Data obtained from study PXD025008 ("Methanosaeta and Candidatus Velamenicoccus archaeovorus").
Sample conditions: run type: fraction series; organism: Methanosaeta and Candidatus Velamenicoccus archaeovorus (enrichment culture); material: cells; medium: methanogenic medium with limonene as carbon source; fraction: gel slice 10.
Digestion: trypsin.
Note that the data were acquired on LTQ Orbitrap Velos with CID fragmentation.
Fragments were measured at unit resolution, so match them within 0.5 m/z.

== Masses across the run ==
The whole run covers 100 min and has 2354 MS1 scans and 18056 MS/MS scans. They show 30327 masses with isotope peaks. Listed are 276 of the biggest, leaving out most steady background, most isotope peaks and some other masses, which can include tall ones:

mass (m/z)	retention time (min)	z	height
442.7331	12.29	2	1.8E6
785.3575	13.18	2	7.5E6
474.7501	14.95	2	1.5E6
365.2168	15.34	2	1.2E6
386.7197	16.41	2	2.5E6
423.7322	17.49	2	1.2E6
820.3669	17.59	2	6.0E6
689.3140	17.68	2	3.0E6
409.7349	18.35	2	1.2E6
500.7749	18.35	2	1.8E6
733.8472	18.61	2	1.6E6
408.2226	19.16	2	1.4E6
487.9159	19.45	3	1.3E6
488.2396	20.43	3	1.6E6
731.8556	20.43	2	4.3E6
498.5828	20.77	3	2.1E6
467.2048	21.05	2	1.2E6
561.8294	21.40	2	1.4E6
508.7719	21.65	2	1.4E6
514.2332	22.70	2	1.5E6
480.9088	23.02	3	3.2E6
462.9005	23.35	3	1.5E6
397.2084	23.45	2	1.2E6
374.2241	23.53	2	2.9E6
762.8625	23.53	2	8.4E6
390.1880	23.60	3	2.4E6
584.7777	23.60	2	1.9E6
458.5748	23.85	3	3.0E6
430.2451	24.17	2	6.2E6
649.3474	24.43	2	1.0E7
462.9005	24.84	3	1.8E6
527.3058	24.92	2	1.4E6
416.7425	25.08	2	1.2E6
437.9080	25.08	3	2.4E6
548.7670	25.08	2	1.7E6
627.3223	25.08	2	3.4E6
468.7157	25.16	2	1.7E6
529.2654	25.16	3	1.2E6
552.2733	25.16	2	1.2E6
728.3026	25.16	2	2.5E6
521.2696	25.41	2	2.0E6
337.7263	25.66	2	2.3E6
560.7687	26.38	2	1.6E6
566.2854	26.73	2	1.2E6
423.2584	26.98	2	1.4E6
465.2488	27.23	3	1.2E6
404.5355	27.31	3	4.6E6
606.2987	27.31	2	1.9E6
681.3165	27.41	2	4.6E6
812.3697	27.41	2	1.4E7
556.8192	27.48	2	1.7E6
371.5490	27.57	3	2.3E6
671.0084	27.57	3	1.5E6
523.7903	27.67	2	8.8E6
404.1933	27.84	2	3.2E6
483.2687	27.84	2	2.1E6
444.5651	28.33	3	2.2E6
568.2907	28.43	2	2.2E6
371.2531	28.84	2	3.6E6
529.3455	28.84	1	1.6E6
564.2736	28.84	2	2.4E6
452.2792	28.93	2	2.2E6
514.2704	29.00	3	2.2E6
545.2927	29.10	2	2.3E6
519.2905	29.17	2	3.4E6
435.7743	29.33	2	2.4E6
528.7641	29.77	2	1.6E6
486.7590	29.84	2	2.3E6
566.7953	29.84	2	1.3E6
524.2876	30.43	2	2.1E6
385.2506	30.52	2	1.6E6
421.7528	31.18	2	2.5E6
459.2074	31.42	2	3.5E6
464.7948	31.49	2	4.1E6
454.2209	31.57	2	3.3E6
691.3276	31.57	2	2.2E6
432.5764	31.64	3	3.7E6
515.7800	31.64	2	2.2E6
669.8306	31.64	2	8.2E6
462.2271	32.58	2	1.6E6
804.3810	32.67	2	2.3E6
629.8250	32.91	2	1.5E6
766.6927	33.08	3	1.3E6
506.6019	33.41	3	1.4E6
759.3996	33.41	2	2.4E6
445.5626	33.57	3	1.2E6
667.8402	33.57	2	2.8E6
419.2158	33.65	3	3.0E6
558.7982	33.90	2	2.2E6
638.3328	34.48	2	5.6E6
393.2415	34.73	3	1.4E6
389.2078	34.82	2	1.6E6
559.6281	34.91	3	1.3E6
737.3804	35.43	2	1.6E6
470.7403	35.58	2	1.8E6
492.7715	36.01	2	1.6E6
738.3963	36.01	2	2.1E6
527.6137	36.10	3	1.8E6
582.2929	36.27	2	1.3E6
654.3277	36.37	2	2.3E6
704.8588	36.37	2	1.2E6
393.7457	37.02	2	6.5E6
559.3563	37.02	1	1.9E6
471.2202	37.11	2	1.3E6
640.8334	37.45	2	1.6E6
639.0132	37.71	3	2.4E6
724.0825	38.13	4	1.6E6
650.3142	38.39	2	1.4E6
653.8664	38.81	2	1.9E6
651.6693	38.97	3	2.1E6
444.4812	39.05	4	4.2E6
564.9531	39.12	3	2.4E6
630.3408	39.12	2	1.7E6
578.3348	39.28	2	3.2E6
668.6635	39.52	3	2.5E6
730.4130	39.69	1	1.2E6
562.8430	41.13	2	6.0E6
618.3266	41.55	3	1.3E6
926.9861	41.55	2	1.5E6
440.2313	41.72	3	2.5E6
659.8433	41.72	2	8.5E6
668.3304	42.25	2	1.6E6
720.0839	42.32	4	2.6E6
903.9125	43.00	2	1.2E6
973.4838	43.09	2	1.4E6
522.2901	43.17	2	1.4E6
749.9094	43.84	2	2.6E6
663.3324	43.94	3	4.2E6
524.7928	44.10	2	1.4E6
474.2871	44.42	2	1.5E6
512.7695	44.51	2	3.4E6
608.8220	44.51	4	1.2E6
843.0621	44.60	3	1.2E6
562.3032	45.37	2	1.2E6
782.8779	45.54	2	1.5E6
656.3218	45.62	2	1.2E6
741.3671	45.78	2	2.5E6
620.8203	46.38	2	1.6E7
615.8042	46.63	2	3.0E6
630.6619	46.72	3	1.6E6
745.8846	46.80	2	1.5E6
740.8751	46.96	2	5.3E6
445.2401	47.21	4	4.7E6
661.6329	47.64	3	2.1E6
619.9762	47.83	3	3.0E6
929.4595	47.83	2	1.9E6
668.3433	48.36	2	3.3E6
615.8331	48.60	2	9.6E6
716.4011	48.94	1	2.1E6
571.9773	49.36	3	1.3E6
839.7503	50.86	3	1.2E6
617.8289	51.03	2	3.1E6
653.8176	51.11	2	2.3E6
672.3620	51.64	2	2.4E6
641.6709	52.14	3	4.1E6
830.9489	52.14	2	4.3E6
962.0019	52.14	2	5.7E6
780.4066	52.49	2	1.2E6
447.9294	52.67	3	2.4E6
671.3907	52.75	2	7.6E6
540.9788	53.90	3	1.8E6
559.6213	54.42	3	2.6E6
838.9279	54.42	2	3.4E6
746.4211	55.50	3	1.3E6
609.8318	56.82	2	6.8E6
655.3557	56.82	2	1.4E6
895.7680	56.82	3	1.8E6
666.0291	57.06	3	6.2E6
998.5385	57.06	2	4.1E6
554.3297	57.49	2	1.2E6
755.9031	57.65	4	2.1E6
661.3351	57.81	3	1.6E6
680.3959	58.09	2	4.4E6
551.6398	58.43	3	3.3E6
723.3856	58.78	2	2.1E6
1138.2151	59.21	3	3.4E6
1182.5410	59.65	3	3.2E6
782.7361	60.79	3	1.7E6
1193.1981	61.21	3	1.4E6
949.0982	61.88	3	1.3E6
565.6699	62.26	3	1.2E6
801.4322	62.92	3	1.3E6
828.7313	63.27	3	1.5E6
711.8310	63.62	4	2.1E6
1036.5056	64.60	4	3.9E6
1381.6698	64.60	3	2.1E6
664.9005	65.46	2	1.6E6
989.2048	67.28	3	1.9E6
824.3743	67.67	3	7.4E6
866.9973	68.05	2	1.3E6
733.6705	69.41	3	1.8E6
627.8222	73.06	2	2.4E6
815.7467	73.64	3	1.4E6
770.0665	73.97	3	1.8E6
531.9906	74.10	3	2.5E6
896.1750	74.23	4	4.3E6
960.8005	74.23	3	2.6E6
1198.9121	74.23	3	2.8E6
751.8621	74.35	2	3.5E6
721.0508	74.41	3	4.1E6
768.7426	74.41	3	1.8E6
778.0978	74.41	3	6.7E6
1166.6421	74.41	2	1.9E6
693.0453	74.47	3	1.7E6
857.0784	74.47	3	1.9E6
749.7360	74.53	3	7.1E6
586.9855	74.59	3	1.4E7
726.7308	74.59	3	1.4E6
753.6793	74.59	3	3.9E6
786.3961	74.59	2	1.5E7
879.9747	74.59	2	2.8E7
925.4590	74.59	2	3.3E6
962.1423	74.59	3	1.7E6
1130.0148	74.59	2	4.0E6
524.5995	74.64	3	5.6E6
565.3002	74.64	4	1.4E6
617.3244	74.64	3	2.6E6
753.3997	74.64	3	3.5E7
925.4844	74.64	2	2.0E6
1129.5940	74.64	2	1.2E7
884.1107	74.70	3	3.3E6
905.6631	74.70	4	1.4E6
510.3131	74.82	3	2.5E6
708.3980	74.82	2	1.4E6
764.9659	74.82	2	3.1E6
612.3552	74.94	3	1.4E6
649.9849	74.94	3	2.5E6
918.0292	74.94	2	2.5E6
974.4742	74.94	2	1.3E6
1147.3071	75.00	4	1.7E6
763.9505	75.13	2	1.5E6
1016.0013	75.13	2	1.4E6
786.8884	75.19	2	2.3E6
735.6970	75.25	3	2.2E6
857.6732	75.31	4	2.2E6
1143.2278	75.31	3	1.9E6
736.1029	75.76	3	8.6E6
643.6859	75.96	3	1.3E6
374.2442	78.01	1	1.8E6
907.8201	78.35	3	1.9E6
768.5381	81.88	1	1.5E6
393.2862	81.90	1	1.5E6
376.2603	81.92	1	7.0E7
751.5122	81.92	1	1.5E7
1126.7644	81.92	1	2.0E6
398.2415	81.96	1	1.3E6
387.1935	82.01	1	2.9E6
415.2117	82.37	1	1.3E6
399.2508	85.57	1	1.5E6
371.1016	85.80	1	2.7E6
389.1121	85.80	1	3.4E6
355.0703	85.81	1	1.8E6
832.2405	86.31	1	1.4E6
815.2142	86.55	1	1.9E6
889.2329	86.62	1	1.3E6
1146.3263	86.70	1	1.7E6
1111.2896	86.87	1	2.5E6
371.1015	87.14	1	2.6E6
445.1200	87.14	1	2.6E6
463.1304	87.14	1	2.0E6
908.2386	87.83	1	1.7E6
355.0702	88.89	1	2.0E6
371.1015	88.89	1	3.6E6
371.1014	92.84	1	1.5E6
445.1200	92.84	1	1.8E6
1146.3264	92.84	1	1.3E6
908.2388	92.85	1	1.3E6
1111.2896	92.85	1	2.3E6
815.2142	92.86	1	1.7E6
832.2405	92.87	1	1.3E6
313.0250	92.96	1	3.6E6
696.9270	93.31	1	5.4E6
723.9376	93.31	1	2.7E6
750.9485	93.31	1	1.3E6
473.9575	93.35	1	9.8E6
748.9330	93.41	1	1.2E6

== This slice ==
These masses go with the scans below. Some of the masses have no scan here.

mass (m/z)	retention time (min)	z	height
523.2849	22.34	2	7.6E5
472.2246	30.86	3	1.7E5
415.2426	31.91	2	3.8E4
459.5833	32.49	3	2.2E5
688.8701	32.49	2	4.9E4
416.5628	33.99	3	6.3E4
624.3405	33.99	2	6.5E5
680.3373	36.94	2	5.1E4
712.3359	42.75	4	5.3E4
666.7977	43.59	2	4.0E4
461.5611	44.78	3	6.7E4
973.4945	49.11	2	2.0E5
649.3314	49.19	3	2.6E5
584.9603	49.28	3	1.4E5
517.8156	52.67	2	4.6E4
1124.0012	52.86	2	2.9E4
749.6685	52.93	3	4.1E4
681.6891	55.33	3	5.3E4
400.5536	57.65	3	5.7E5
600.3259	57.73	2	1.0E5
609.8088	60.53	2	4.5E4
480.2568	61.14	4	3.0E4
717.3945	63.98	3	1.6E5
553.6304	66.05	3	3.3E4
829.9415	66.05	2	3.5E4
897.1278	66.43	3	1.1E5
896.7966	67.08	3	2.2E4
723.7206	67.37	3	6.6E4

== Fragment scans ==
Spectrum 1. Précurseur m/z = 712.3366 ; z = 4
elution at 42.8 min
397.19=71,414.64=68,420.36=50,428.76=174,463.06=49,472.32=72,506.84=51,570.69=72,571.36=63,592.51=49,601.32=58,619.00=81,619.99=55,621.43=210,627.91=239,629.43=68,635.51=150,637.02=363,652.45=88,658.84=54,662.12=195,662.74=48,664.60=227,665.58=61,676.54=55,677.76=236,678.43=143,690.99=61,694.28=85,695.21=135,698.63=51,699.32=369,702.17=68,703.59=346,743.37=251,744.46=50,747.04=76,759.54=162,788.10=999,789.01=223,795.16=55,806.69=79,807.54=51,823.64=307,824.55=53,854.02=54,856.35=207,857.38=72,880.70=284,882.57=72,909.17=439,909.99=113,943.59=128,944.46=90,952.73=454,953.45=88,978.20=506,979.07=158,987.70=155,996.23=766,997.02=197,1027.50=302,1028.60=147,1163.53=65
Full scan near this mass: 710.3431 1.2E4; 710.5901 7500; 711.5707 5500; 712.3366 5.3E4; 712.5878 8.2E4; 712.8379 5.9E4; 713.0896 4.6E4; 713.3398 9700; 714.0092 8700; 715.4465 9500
Putative peptide: ERVDQDLSSGNAGYLTGASHEDLQAGR [very high, 99%]
Interpreted peaks: y7 or y15 2+ (788.10) | y20 2+ (996.23) | y19 2+ (952.73) | y18 2+ (909.17) | b12 2+ (637.02) | y16 2+ (823.64) | y17 2+ (880.70) | b6 (743.37) | y13 2+ (677.76) | y12 2+ (621.43) | b7 (856.35) | b7 2+ (428.76) | y14 2+ (759.54) | y19 3+ (635.51) | y11 2+ (570.69) | b17 2+ (882.57) | b7 isotope (857.38) | b11 2+ (601.32) | b16 2+ (854.02) | b6 isotope (744.46)

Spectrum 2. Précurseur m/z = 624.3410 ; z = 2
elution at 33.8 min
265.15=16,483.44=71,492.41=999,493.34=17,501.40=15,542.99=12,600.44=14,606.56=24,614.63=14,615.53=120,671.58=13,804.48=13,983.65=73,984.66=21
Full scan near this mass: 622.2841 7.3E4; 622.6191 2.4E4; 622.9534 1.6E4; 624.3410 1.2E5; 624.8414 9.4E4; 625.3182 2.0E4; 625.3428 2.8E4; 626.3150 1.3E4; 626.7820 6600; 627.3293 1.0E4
Putative peptide: YTPGGTAVVNLR [high, 90%]
Interpreted peaks: y10 2+ (492.41) | parent-H2O 2+ (615.53) | y10 (983.65) | y10 isotope (984.66) | b2 (265.15) | y4 (501.40) | y5 (600.44)

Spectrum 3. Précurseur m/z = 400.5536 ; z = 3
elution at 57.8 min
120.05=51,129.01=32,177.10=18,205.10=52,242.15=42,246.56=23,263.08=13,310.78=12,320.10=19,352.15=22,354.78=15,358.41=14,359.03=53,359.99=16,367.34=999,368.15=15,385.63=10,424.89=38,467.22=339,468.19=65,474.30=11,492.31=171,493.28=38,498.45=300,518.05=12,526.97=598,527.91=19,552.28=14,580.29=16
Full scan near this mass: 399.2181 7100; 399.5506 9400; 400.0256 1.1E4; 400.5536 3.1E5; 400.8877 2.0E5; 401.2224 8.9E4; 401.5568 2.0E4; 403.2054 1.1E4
Putative peptide: FGFDLKPFTK [very high, 99%]
Interpreted peaks: y6 2+ (367.34) | y9 2+ (526.97) | b4 (467.22) | y8 2+ (498.45) | y4 (492.31) | b4 isotope (468.19) | b2 (205.10) | y4 isotope (493.28) | y7 2+ (424.89) | y4 2+ (246.56) | b3 (352.15) | b5 (580.29)

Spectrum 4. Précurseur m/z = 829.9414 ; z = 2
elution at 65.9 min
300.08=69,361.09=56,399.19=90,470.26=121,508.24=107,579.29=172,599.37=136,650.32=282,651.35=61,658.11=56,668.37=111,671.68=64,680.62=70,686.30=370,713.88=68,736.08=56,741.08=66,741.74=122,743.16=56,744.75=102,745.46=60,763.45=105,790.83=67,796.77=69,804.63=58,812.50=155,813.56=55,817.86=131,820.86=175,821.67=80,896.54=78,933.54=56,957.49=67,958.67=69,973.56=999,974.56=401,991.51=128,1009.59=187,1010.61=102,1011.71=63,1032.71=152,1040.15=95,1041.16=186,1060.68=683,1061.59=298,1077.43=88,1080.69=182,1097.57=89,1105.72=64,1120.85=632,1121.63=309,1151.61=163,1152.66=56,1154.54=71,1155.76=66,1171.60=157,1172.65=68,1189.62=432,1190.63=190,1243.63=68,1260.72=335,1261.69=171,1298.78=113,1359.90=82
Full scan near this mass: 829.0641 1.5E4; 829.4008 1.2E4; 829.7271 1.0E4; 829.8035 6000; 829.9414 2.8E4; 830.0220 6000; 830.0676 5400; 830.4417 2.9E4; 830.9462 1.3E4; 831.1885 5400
Putative peptide: AVEVAESPIIAAFDAR [very high, 99%]
Interpreted peaks: y9 (973.56) | y10 (1060.68) | y11 (1189.62) | y9 isotope (974.56) | b7 (686.30) | y12 (1260.72) | y10 isotope (1061.59) | y6 (650.32) | y11 isotope (1190.63) | b10 (1009.59) | b11 (1080.69) | parent-H2O 2+ (820.86) | y5 (579.29) | y12 isotope (1261.69) | b12 (1151.61) | y11-H2O (1171.60) | b6 (599.37) | b10-H2O (991.51) | b5 (470.26) | b13 (1298.78) | b7-H2O (668.37) | y4 (508.24) | y7 (763.45) | b10 isotope (1010.61) | b4 (399.19) | y13 (1359.90) | b9 (896.54) | y13 2+ (680.62) | b3 (300.08) | y12-NH3 (1243.63) | y6 isotope (651.35) | y7-H2O (745.46) | y3 (361.09) | b12 isotope (1152.66)

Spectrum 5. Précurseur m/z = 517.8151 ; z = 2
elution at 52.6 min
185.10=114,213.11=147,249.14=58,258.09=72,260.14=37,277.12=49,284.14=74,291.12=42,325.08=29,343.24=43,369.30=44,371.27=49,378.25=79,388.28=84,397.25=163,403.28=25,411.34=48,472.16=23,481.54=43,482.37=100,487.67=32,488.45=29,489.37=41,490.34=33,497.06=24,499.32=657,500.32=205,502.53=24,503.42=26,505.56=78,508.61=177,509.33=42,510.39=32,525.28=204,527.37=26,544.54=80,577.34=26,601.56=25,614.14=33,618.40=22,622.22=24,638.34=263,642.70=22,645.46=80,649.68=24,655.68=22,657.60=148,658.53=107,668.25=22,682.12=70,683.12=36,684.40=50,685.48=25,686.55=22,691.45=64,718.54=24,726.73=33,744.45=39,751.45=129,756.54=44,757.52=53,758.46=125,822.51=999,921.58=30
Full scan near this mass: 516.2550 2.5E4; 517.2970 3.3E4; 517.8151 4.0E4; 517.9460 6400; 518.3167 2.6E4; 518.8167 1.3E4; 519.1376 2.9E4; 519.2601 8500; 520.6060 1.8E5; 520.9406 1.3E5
Putative peptide: IVALLFSSGK [very high, 99%]
Interpreted peaks: y8 (822.51) | y6 (638.34) | y5 (525.28) | parent-H2O 2+ (508.61) | b4 (397.25) | b6 (657.60) | b2 (213.11) | y7 (751.45) | a2 (185.10) | a5 (482.37) | y4 (378.25) | b3 (284.14) | a4 (369.30) | y3 (291.12) | b7 (744.45) | b5 (510.39) | y9 (921.58)

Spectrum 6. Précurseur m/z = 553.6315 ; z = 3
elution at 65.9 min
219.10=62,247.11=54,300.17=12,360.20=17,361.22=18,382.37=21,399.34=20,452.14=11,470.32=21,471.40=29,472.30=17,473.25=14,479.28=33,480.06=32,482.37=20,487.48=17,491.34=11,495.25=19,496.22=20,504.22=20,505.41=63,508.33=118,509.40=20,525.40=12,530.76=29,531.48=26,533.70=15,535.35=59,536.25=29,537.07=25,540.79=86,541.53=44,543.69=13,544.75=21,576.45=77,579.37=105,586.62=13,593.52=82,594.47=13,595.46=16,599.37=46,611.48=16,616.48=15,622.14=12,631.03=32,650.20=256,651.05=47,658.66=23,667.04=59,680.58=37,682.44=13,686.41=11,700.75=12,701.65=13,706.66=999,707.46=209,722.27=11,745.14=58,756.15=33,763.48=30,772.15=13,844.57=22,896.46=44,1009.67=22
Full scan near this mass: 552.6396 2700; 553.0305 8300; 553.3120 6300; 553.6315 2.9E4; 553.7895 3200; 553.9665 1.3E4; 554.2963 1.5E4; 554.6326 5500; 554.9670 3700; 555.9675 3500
Same neutral mass as scan 4, at another charge and at about the same time. Recurring here: scan 4's b5, b6, b9, b10, y4, y5, y7 and y13 2+.
Putative peptide: AVEVAESPIIAAFDAR [very high, 99%]
Interpreted peaks: b13 2+ (650.20) | y4 (508.33) | y5 (579.37) | b11 2+ (540.79) | b12 2+ (576.45) | b10 2+ (505.41) | y14 2+ (745.14) | b6 (599.37) | b9 (896.46) | y13 2+ (680.58) | y12 2+ (631.03) | y7 (763.48) | y10 2+ (530.76) | b10 (1009.67) | b5 (470.32) | b4 (399.34) | y4 isotope (509.40)

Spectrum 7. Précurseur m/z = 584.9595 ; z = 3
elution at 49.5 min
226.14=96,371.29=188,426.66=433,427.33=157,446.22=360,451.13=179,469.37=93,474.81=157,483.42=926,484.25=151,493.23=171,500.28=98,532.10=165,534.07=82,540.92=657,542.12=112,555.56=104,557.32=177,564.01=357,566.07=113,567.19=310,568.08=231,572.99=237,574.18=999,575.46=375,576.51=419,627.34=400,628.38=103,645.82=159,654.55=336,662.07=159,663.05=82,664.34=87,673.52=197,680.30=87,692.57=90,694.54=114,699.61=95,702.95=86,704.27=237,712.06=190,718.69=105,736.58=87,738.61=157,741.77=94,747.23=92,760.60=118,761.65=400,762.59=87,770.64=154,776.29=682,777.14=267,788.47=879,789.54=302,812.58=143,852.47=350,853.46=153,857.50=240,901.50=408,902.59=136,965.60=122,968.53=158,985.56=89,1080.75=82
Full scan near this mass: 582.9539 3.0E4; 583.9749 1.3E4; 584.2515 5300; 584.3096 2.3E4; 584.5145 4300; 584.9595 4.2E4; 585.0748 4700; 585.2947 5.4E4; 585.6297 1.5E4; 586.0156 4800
Putative peptide: FHLDNPQIDVQDVGR [very high, 99%]
Interpreted peaks: y5 (574.18) | b8 2+ (483.42) | y7 (788.47) | b9 2+ (540.92) | b7 2+ (426.66) | y8 (901.50) | b13 2+ (761.65) | b5 (627.34) | y4 (446.22) | y10 2+ (564.01) | b7 (852.47) | b11 2+ (654.55) | y7 isotope (789.54) | y6 (673.52) | b12 2+ (712.06) | y5-NH3 (557.32) | b7 isotope (853.46) | y8 isotope (902.59) | b8 (965.60) | b5 isotope (628.38) | b12-H2O 2+ (702.95)

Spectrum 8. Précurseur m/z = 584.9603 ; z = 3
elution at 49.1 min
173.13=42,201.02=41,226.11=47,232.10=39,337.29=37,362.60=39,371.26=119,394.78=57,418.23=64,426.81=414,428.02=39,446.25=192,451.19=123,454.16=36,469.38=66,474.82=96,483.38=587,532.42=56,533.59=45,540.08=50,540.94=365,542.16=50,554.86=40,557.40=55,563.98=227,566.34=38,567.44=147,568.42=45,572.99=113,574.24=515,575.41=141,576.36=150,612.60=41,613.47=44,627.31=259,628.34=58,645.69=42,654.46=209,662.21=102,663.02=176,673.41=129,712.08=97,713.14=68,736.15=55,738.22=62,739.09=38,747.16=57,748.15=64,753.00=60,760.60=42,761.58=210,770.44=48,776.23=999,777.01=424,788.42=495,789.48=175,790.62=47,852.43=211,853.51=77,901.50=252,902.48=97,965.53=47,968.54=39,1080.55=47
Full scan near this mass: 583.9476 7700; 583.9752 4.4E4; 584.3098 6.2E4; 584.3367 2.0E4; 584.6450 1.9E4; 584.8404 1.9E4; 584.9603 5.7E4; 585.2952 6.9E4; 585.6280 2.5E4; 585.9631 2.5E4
Same precursor as scan 7 and at about the same time. The peaks in common include that scan's b12 2+, b13 2+, y4, y5, y6, y7, y8 and y10 2+.
Putative peptide: FHLDNPQIDVQDVGR [very high, 99%]
Interpreted peaks: b8 2+ (483.38) | y5 (574.24) | y7 (788.42) | b7 2+ (426.81) | b9 2+ (540.94) | b5 (627.31) | y8 (901.50) | y10 2+ (563.98) | b7 (852.43) | b13 2+ (761.58) | b11 2+ (654.46) | y4 (446.25) | y7 isotope (789.48) | y5 isotope (575.41) | y6 (673.41) | y8 2+ (451.19) | b12 2+ (712.08) | y8 isotope (902.48) | b7 isotope (853.51) | b5 isotope (628.34) | y7 2+ (394.78) | y7-H2O (770.44) | b9 (1080.55) | b8 (965.53) | y10-H2O 2+ (554.86) | y2 (232.10) | y6 2+ (337.29)

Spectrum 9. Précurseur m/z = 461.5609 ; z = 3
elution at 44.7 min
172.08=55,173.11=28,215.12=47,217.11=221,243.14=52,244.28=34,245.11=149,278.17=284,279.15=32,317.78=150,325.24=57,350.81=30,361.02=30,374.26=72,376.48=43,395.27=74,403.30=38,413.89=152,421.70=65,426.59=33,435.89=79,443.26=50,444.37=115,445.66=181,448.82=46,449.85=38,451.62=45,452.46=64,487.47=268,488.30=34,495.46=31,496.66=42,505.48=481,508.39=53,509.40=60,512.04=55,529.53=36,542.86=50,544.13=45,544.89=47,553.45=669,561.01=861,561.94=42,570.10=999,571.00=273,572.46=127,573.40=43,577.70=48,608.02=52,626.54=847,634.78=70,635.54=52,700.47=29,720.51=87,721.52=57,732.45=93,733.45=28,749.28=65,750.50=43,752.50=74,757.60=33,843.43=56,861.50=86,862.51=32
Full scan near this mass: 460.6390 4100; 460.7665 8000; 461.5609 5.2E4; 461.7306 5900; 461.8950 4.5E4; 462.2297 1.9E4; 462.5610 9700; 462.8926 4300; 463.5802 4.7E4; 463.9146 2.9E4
Putative peptide: MLEPYDLKDMK [very high, 99%]
Interpreted peaks: y9 2+ (570.10) | y9-H2O 2+ (561.01) | y10 2+ (626.54) | b9 2+ (553.45) | y8 2+ (505.48) | y2 (278.17) | a2 (217.11) | y5 2+ or b5 2+ (317.78) | b2 (245.11) | y6-NH3 (732.45) | b3 (374.26) | y6-NH3 isotope (733.45)

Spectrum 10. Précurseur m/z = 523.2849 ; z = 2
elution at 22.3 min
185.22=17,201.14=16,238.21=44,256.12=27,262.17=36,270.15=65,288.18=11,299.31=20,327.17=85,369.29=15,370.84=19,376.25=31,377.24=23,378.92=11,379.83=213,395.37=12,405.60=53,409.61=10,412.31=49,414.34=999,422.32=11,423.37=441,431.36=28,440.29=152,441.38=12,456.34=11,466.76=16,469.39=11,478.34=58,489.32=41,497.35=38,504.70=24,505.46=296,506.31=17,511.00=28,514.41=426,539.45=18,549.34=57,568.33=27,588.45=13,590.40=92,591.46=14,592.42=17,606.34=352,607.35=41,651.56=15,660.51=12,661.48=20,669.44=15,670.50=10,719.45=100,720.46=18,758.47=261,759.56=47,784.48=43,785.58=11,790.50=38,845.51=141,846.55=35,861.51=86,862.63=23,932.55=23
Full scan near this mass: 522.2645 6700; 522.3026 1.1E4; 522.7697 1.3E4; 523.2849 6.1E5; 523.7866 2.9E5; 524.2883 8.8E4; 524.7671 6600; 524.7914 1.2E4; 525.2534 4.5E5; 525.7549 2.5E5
Putative peptide: IAAALGATDSR [very high, 99%]
Interpreted peaks: parent-H2O 2+ (514.41) | y6 (606.34) | b5 (440.29) | y7 (719.45) | y9 (861.51) | b4 (327.17) | y4 (478.34) | y5 (549.34) | a5 (412.31) | b3-H2O (238.21) | b9 (784.48) | y6 isotope (607.35) | y8 (790.50) | b6 (497.35) | y2 (262.17) | y9 2+ (431.36) | b3 (256.12) | b7 (568.33) | y3 (377.24) | y10 (932.55) | y9 isotope (862.63) | a4 (299.31) | y7 isotope (720.46) | b5 isotope (441.38) | b9 isotope (785.58)

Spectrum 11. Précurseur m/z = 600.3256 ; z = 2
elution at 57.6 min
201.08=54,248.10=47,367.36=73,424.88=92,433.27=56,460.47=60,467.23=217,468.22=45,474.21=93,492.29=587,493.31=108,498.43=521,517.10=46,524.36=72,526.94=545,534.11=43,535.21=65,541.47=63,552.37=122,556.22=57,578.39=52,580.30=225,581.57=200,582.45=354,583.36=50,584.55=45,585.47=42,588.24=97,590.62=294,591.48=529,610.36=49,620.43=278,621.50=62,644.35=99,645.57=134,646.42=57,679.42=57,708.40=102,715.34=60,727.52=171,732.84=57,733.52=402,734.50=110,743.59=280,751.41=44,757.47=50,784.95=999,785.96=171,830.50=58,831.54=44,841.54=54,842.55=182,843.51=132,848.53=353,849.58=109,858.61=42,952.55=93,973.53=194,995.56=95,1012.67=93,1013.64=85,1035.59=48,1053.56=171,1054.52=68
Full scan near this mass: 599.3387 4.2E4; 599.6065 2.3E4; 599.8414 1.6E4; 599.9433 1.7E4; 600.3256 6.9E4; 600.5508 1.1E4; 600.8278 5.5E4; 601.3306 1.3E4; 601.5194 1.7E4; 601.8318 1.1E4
Same neutral mass as scan 3, in a different charge state and at about the same time. The peaks in common include that scan's b4, b5, y4, y6 2+, y7 2+, y8 2+ and y9 2+.
Putative peptide: FGFDLKPFTK [very high, 99%]
Interpreted peaks: y4 (492.29) | y9 2+ (526.94) | parent-H2O 2+ (591.48) | y8 2+ (498.43) | y6 (733.52) | y7 (848.53) | y5 (620.43) | b5 (580.30) | b4 (467.23) | b9 (1053.56) | y6 isotope (734.50) | y7 isotope (849.58) | y4 isotope (493.31) | b6 (708.40) | y8 (995.56) | y4-H2O (474.21) | b8 (952.55) | y7 2+ (424.88) | y6 2+ (367.36) | b9 isotope (1054.52) | y5 isotope (621.50) | y7-H2O (830.50) | y2 (248.10) | b4 isotope (468.22)

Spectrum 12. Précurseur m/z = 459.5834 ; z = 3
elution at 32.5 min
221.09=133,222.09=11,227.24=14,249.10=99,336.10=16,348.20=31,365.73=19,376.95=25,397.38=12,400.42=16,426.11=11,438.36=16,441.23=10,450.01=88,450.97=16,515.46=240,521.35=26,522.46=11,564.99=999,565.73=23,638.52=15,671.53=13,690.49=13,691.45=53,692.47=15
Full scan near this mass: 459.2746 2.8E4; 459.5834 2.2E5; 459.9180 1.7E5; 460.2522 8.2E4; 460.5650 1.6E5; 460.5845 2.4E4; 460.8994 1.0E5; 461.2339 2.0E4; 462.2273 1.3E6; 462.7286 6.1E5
Putative peptide: TFVMVKPDGVQR [very high, 99%]
Interpreted peaks: y10 2+ (564.99) | y9 2+ (515.46) | a2 (221.09) | b2 (249.10) | y8 2+ (450.01) | b3 (348.20) | y10 3+ (376.95)

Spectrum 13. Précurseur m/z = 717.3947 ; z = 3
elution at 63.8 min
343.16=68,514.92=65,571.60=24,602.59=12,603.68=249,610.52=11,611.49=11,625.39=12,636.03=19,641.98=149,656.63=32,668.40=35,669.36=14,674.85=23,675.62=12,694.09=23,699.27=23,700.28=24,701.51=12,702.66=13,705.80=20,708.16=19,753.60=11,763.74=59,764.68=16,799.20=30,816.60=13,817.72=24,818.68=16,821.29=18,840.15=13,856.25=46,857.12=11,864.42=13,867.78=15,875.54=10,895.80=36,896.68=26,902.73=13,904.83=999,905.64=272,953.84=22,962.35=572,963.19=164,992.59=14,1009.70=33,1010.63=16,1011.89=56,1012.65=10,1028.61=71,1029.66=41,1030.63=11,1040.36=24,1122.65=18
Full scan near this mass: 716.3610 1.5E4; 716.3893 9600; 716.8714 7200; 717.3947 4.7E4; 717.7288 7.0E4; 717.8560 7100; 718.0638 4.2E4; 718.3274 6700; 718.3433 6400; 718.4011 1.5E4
Putative peptide: AGVDPNATLGLLPDAEIDKLK [very high, 99%]
Interpreted peaks: y17 2+ (904.83) | y18 2+ (962.35) | y17 3+ (603.68) | y18 3+ (641.98) | y9 (1028.61) | b4 (343.16) | y9 2+ (514.92) | y14 2+ (763.74) | y19 2+ (1011.89) | y16 2+ (856.25) | y9 isotope (1029.66) | b11 (1009.70) | y12 2+ (656.63) | y15 2+ (799.20) | y20 2+ (1040.36) | y10 2+ (571.60) | b11 isotope (1010.63)

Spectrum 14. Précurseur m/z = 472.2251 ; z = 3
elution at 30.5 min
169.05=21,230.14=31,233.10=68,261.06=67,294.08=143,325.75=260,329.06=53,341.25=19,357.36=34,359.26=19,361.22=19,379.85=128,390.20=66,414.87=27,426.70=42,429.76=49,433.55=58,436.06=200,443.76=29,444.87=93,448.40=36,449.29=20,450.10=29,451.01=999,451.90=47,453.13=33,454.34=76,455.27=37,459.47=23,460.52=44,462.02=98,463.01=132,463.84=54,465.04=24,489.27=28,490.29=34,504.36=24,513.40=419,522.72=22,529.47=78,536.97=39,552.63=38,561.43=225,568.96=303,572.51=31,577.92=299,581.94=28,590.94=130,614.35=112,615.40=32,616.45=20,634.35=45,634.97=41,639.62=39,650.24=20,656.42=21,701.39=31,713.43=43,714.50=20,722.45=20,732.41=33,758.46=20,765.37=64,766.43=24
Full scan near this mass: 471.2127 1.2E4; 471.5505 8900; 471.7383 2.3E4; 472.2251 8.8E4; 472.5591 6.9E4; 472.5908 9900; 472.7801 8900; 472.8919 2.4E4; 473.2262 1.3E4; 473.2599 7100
Putative peptide: M(+15.99)LEPYDLKDM(+15.99)K [very high, 99%]
Interpreted peaks: y8 2+ (513.40) | y9-H2O 2+ (568.96) | y9 2+ (577.92) | y5 2+ or b5 2+ (325.75) | b9 2+ (561.43) | y2 (294.08) | y9-H2O 3+ or y9-NH3 3+ (379.85) | a2 (233.10) | b2 (261.06) | b3 (390.20)

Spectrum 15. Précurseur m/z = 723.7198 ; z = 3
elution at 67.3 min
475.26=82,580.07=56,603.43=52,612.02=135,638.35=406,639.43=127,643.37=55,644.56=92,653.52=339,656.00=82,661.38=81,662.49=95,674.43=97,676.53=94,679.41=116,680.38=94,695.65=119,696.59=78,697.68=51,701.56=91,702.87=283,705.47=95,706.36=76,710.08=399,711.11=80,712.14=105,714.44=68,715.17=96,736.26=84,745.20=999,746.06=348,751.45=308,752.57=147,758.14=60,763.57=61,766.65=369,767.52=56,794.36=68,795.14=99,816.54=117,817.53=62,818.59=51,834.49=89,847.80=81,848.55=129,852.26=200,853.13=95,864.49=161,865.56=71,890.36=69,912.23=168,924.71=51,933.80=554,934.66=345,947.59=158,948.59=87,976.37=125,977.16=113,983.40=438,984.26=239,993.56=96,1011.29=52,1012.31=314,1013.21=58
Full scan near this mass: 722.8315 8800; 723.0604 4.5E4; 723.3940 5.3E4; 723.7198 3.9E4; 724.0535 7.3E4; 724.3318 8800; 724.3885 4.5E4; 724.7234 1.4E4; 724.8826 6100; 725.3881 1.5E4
Putative peptide: KSYLNDLITQELIYQEAK [very high, 99%]
Interpreted peaks: y5 (638.35) | b12 2+ (710.08) | b13 2+ (766.65) | b11 2+ (653.52) | b17 2+ (1012.31) | y6 (751.45) | b15 2+ (912.23) | y7 (864.49) | b8 (947.59) | y6 isotope (752.57) | y10 2+ (612.02) | y5 isotope (639.43) | b7-H2O (816.54) | y8 (993.56) | b11-H2O 2+ (644.56) | b7 (834.49) | b8 isotope (948.59) | y4 (475.26) | y7 isotope (865.56)

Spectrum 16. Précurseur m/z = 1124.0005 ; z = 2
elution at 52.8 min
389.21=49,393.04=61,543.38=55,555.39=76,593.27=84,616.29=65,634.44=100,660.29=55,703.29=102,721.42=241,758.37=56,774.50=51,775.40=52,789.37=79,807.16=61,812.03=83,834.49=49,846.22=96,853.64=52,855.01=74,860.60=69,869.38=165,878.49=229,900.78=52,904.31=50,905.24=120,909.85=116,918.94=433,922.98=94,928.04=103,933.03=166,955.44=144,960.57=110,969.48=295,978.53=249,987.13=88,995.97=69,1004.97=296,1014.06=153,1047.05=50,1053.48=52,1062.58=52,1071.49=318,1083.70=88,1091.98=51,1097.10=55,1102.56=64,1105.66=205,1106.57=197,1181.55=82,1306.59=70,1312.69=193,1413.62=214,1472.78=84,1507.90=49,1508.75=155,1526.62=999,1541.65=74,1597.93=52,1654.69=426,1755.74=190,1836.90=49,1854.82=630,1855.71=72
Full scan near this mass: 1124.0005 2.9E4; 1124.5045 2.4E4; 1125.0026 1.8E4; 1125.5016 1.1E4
Putative peptide: DVSENTEYDKMTIQTVTADS [very high, 99%]
Interpreted peaks: b13 (1526.62) | b16 (1854.82) | b16-H2O 2+ (918.94) | b14 (1654.69) | b19 2+ (1071.49) | b17 2+ (978.53) | y7 (721.42) | b15 2+ (878.49) | b12 (1413.62) | b15 (1755.74) | b13-H2O (1508.75) | b18 2+ (1014.06) | b16 2+ (928.04) | y7-H2O (703.29) | y6 (593.27) | y13 (1472.78) | b10 (1181.55) | b16 isotope (1855.71) | y4 (393.04) | b7-NH3 (758.37) | b9 (1053.48) | b7 (775.40) | y8 (834.49) | b16-H2O (1836.90)

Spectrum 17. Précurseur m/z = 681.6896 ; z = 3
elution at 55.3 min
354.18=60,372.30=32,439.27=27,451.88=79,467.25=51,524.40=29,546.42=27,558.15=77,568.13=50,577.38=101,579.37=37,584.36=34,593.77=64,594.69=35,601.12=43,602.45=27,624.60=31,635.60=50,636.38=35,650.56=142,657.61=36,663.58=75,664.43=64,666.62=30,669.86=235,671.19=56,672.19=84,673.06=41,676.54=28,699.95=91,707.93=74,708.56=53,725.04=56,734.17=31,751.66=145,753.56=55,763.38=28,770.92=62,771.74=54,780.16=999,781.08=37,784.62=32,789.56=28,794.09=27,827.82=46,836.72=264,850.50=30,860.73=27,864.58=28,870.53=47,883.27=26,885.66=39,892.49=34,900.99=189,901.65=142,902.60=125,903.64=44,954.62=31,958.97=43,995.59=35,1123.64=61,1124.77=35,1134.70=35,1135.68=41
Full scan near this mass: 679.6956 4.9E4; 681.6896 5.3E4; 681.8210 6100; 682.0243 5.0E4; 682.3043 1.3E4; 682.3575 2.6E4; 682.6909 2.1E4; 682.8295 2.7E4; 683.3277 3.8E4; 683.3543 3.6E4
Putative peptide: EIEIGSDLRQPEVSIAMR [very high, 99%]
Interpreted peaks: y14 2+ (780.16) | y15 2+ (836.72) | y16 2+ (900.99) | y13 2+ (751.66) | y11 2+ (650.56) | y5 (577.38) | y12 2+ (707.93) | b3-H2O (354.18) | b4-H2O (467.25) | b3 (372.30)

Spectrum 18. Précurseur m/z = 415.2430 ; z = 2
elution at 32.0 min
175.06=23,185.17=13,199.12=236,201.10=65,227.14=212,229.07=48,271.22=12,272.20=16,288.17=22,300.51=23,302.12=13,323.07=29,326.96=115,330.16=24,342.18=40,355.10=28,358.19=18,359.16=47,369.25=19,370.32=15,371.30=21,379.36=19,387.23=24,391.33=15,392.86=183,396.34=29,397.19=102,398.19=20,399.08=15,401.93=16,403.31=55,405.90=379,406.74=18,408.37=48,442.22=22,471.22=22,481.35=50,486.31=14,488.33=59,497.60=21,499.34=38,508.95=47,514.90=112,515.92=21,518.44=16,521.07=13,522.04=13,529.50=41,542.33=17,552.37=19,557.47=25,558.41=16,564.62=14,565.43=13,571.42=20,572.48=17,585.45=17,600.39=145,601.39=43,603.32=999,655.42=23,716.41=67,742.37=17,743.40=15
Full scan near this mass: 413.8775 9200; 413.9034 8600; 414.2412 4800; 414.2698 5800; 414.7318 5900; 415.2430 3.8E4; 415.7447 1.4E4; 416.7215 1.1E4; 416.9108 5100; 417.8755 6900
Putative peptide: LLDEAIR [very high, 99%]
Interpreted peaks: y5 (603.32) | parent-H2O 2+ (405.90) | a2 (199.12) | b2 (227.14) | y6 (716.41) | y4 (488.33) | y3 (359.16) | y1 (175.06) | b6 (655.42) | y2 (288.17)

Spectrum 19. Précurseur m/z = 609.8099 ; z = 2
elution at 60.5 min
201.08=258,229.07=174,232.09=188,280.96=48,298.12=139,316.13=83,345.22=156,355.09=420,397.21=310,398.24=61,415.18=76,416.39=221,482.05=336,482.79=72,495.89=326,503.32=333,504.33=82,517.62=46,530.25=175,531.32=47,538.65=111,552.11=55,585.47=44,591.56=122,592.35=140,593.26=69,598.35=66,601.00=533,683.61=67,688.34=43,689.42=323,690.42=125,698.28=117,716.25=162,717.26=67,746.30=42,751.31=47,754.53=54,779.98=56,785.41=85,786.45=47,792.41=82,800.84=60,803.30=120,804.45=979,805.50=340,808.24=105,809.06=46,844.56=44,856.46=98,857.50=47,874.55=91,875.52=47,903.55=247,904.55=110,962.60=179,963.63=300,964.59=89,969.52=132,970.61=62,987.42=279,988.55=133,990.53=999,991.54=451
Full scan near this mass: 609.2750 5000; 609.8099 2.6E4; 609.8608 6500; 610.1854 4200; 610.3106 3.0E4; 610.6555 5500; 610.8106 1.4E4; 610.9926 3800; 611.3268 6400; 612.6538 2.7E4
Putative peptide: DISVDWSAIGR [very high, 99%]
Interpreted peaks: y9 (990.53) | y7 (804.45) | parent-H2O 2+ (601.00) | y9 isotope (991.54) | y7 isotope (805.50) | y5 (503.32) | y9 2+ (495.89) | y6 (689.42) | b4-H2O (397.21) | b9 (987.42) | a2 (201.08) | y8 (903.55) | y4 (416.39) | y2 (232.09) | b5 (530.25) | b2 (229.07) | b6 (716.25) | y3 (345.22) | b3-H2O (298.12) | b9 isotope (988.55) | b9-H2O (969.52) | y6 isotope (690.42) | b7 (803.30) | b6-H2O (698.28) | y8 isotope (904.55) | b8-H2O (856.46) | b8 (874.55) | b7-H2O (785.41) | b3 (316.13) | y5 isotope (504.33) | b4 (415.18) | b6 isotope (717.26) | b9-H2O isotope (970.61) | b8-H2O isotope (857.50) | b8 isotope (875.52) | b5 isotope (531.32) | a6 (688.34)

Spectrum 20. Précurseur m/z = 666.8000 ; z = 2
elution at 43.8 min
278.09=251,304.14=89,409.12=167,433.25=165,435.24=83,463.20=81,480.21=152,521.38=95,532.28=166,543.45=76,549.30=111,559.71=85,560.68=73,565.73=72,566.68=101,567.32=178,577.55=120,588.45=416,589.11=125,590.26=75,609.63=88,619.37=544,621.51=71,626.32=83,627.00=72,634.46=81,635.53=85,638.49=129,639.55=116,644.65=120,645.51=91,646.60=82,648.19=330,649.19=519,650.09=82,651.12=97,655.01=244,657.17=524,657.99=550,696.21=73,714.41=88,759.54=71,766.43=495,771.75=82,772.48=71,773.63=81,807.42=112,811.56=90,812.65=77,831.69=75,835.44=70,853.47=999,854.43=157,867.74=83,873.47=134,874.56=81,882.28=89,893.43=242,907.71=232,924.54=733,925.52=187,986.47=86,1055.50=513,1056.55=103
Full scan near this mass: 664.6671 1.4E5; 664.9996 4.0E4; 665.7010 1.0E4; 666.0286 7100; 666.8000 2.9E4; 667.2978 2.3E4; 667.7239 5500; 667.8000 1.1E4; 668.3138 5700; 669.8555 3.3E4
Putative peptide: YNMASFSVEER [very high, 99%]
Interpreted peaks: y7 (853.47) | y8 (924.54) | parent-H2O 2+ (657.99) | y5 (619.37) | y9 (1055.50) | y6 (766.43) | b2 (278.09) | y8 isotope (925.52) | b5 (567.32) | b3 (409.12) | y4 (532.28) | y3 (433.25) | y7 isotope (854.43) | b4 (480.21) | b5-H2O (549.30) | y9 isotope (1056.55) | y2 (304.14) | b6 (714.41) | b4-NH3 (463.20) | b6-H2O (696.21) | y7-H2O (835.44)

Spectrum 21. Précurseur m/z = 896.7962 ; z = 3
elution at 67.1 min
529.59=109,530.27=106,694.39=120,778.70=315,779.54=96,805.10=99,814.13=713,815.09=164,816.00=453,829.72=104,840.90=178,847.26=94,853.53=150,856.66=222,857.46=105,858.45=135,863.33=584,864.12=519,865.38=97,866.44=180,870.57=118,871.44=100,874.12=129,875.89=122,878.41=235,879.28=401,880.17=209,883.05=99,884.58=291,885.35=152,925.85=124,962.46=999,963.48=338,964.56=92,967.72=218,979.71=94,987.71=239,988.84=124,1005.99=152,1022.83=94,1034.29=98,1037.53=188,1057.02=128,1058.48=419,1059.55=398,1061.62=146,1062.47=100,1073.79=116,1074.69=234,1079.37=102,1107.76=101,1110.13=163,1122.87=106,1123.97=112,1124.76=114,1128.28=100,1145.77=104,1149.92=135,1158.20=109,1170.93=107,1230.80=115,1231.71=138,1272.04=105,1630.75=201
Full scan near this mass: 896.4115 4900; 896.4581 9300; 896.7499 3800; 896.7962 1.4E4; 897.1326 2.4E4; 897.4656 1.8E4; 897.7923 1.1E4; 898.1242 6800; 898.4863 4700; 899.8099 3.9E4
Putative peptide: NMITGASQADAAVLIVAVPDGVM(+15.99)AQTK isolated at M+1 [moderate, 80%]
Interpreted peaks: y9 (962.46) | b17 2+ (814.13) | b18 2+ (863.33) | y9 isotope (963.48) | b16 2+ (778.70) | y10 (1061.62) | y12 (1231.71) | y10 isotope (1062.47) | b17-H2O 2+ (805.10) | y8 (865.38)

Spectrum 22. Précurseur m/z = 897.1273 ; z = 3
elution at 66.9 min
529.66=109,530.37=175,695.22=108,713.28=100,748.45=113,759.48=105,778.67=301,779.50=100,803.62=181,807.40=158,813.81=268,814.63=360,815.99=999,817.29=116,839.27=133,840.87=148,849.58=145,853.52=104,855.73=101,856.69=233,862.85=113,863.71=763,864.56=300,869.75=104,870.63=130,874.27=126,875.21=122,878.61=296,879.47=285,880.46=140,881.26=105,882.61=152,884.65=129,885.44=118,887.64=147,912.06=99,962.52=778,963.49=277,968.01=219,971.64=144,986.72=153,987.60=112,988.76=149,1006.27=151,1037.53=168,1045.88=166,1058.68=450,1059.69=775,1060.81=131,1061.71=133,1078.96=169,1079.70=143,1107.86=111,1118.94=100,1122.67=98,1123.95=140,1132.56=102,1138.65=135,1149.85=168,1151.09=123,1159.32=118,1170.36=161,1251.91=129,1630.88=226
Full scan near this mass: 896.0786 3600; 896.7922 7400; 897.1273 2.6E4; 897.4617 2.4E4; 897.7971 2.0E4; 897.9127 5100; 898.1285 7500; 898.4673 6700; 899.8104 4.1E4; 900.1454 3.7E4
Putative peptide: NMITGASQADAAVLIVAVPDGVM(+15.99)AQTK isolated at M+2 [low, 60%]
Interpreted peaks: y9 (962.52) | b18 2+ (863.71) | y16 2+ (814.63) | b16 2+ (778.67) | y9 isotope (963.49) | y10 (1061.71) | b9 (874.27) | y11 (1132.56) | b19 2+ (912.06)

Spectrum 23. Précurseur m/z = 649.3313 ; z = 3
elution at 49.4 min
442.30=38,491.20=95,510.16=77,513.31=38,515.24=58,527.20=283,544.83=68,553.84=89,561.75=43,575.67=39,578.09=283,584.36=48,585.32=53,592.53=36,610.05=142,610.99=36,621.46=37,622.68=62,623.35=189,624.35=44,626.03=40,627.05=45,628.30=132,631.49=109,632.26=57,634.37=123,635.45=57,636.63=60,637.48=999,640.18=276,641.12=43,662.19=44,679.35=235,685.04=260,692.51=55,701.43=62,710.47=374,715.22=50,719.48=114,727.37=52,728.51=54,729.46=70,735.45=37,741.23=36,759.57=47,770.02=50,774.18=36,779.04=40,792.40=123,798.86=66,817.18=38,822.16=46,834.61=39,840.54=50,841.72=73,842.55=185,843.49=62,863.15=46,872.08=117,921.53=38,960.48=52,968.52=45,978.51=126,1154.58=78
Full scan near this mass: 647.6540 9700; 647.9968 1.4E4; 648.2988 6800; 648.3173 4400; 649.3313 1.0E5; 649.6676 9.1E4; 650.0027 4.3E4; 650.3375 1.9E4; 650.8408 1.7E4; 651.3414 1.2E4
Putative peptide: ANQNVLSLQGELTSTENK [very high, 99%]
Interpreted peaks: y13 2+ (710.47) | b5 (527.20) | b11 2+ or y5 (578.09) | b6 (640.18) | b13 2+ (685.04) | y6 (679.35) | b6-NH3 (623.35) | y11 2+ (610.05) | y9 (978.51) | b12 2+ (634.37) | y7 (792.40) | y16-H2O 2+ (872.08) | b14-H2O 2+ (719.48) | y4 (491.20) | y10 2+ (553.84) | b11 (1154.58) | b5-NH3 (510.16) | b7 (727.37) | b8 (840.54) | b9 (968.52) | b6-NH3 isotope (624.35) | b6 isotope (641.12) | y8 (921.53)

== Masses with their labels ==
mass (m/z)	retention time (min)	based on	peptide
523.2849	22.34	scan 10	IAAALGATDSR
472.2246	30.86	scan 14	M(+15.99)LEPYDLKDM(+15.99)K
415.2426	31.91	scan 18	LLDEAIR
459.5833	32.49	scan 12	TFVMVKPDGVQR
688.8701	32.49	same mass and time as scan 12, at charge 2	TFVMVKPDGVQR
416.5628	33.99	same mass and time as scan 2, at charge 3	YTPGGTAVVNLR
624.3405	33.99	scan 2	YTPGGTAVVNLR
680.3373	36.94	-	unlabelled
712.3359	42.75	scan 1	ERVDQDLSSGNAGYLTGASHEDLQAGR
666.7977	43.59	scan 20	YNMASFSVEER
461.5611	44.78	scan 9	MLEPYDLKDMK
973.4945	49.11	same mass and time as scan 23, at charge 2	ANQNVLSLQGELTSTENK
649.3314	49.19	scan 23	ANQNVLSLQGELTSTENK
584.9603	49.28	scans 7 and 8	FHLDNPQIDVQDVGR
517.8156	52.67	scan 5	IVALLFSSGK
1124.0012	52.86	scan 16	DVSENTEYDKMTIQTVTADS
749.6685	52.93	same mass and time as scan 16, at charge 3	DVSENTEYDKMTIQTVTADS
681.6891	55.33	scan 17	EIEIGSDLRQPEVSIAMR
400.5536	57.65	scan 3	FGFDLKPFTK
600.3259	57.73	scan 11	FGFDLKPFTK
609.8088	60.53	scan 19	DISVDWSAIGR
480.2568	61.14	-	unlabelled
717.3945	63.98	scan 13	AGVDPNATLGLLPDAEIDKLK
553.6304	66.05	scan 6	AVEVAESPIIAAFDAR
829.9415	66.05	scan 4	AVEVAESPIIAAFDAR
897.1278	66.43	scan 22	NMITGASQADAAVLIVAVPDGVM(+15.99)AQTK isolated at M+2 (uncertain)
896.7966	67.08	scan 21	NMITGASQADAAVLIVAVPDGVM(+15.99)AQTK isolated at M+1 (uncertain)
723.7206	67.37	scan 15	KSYLNDLITQELIYQEAK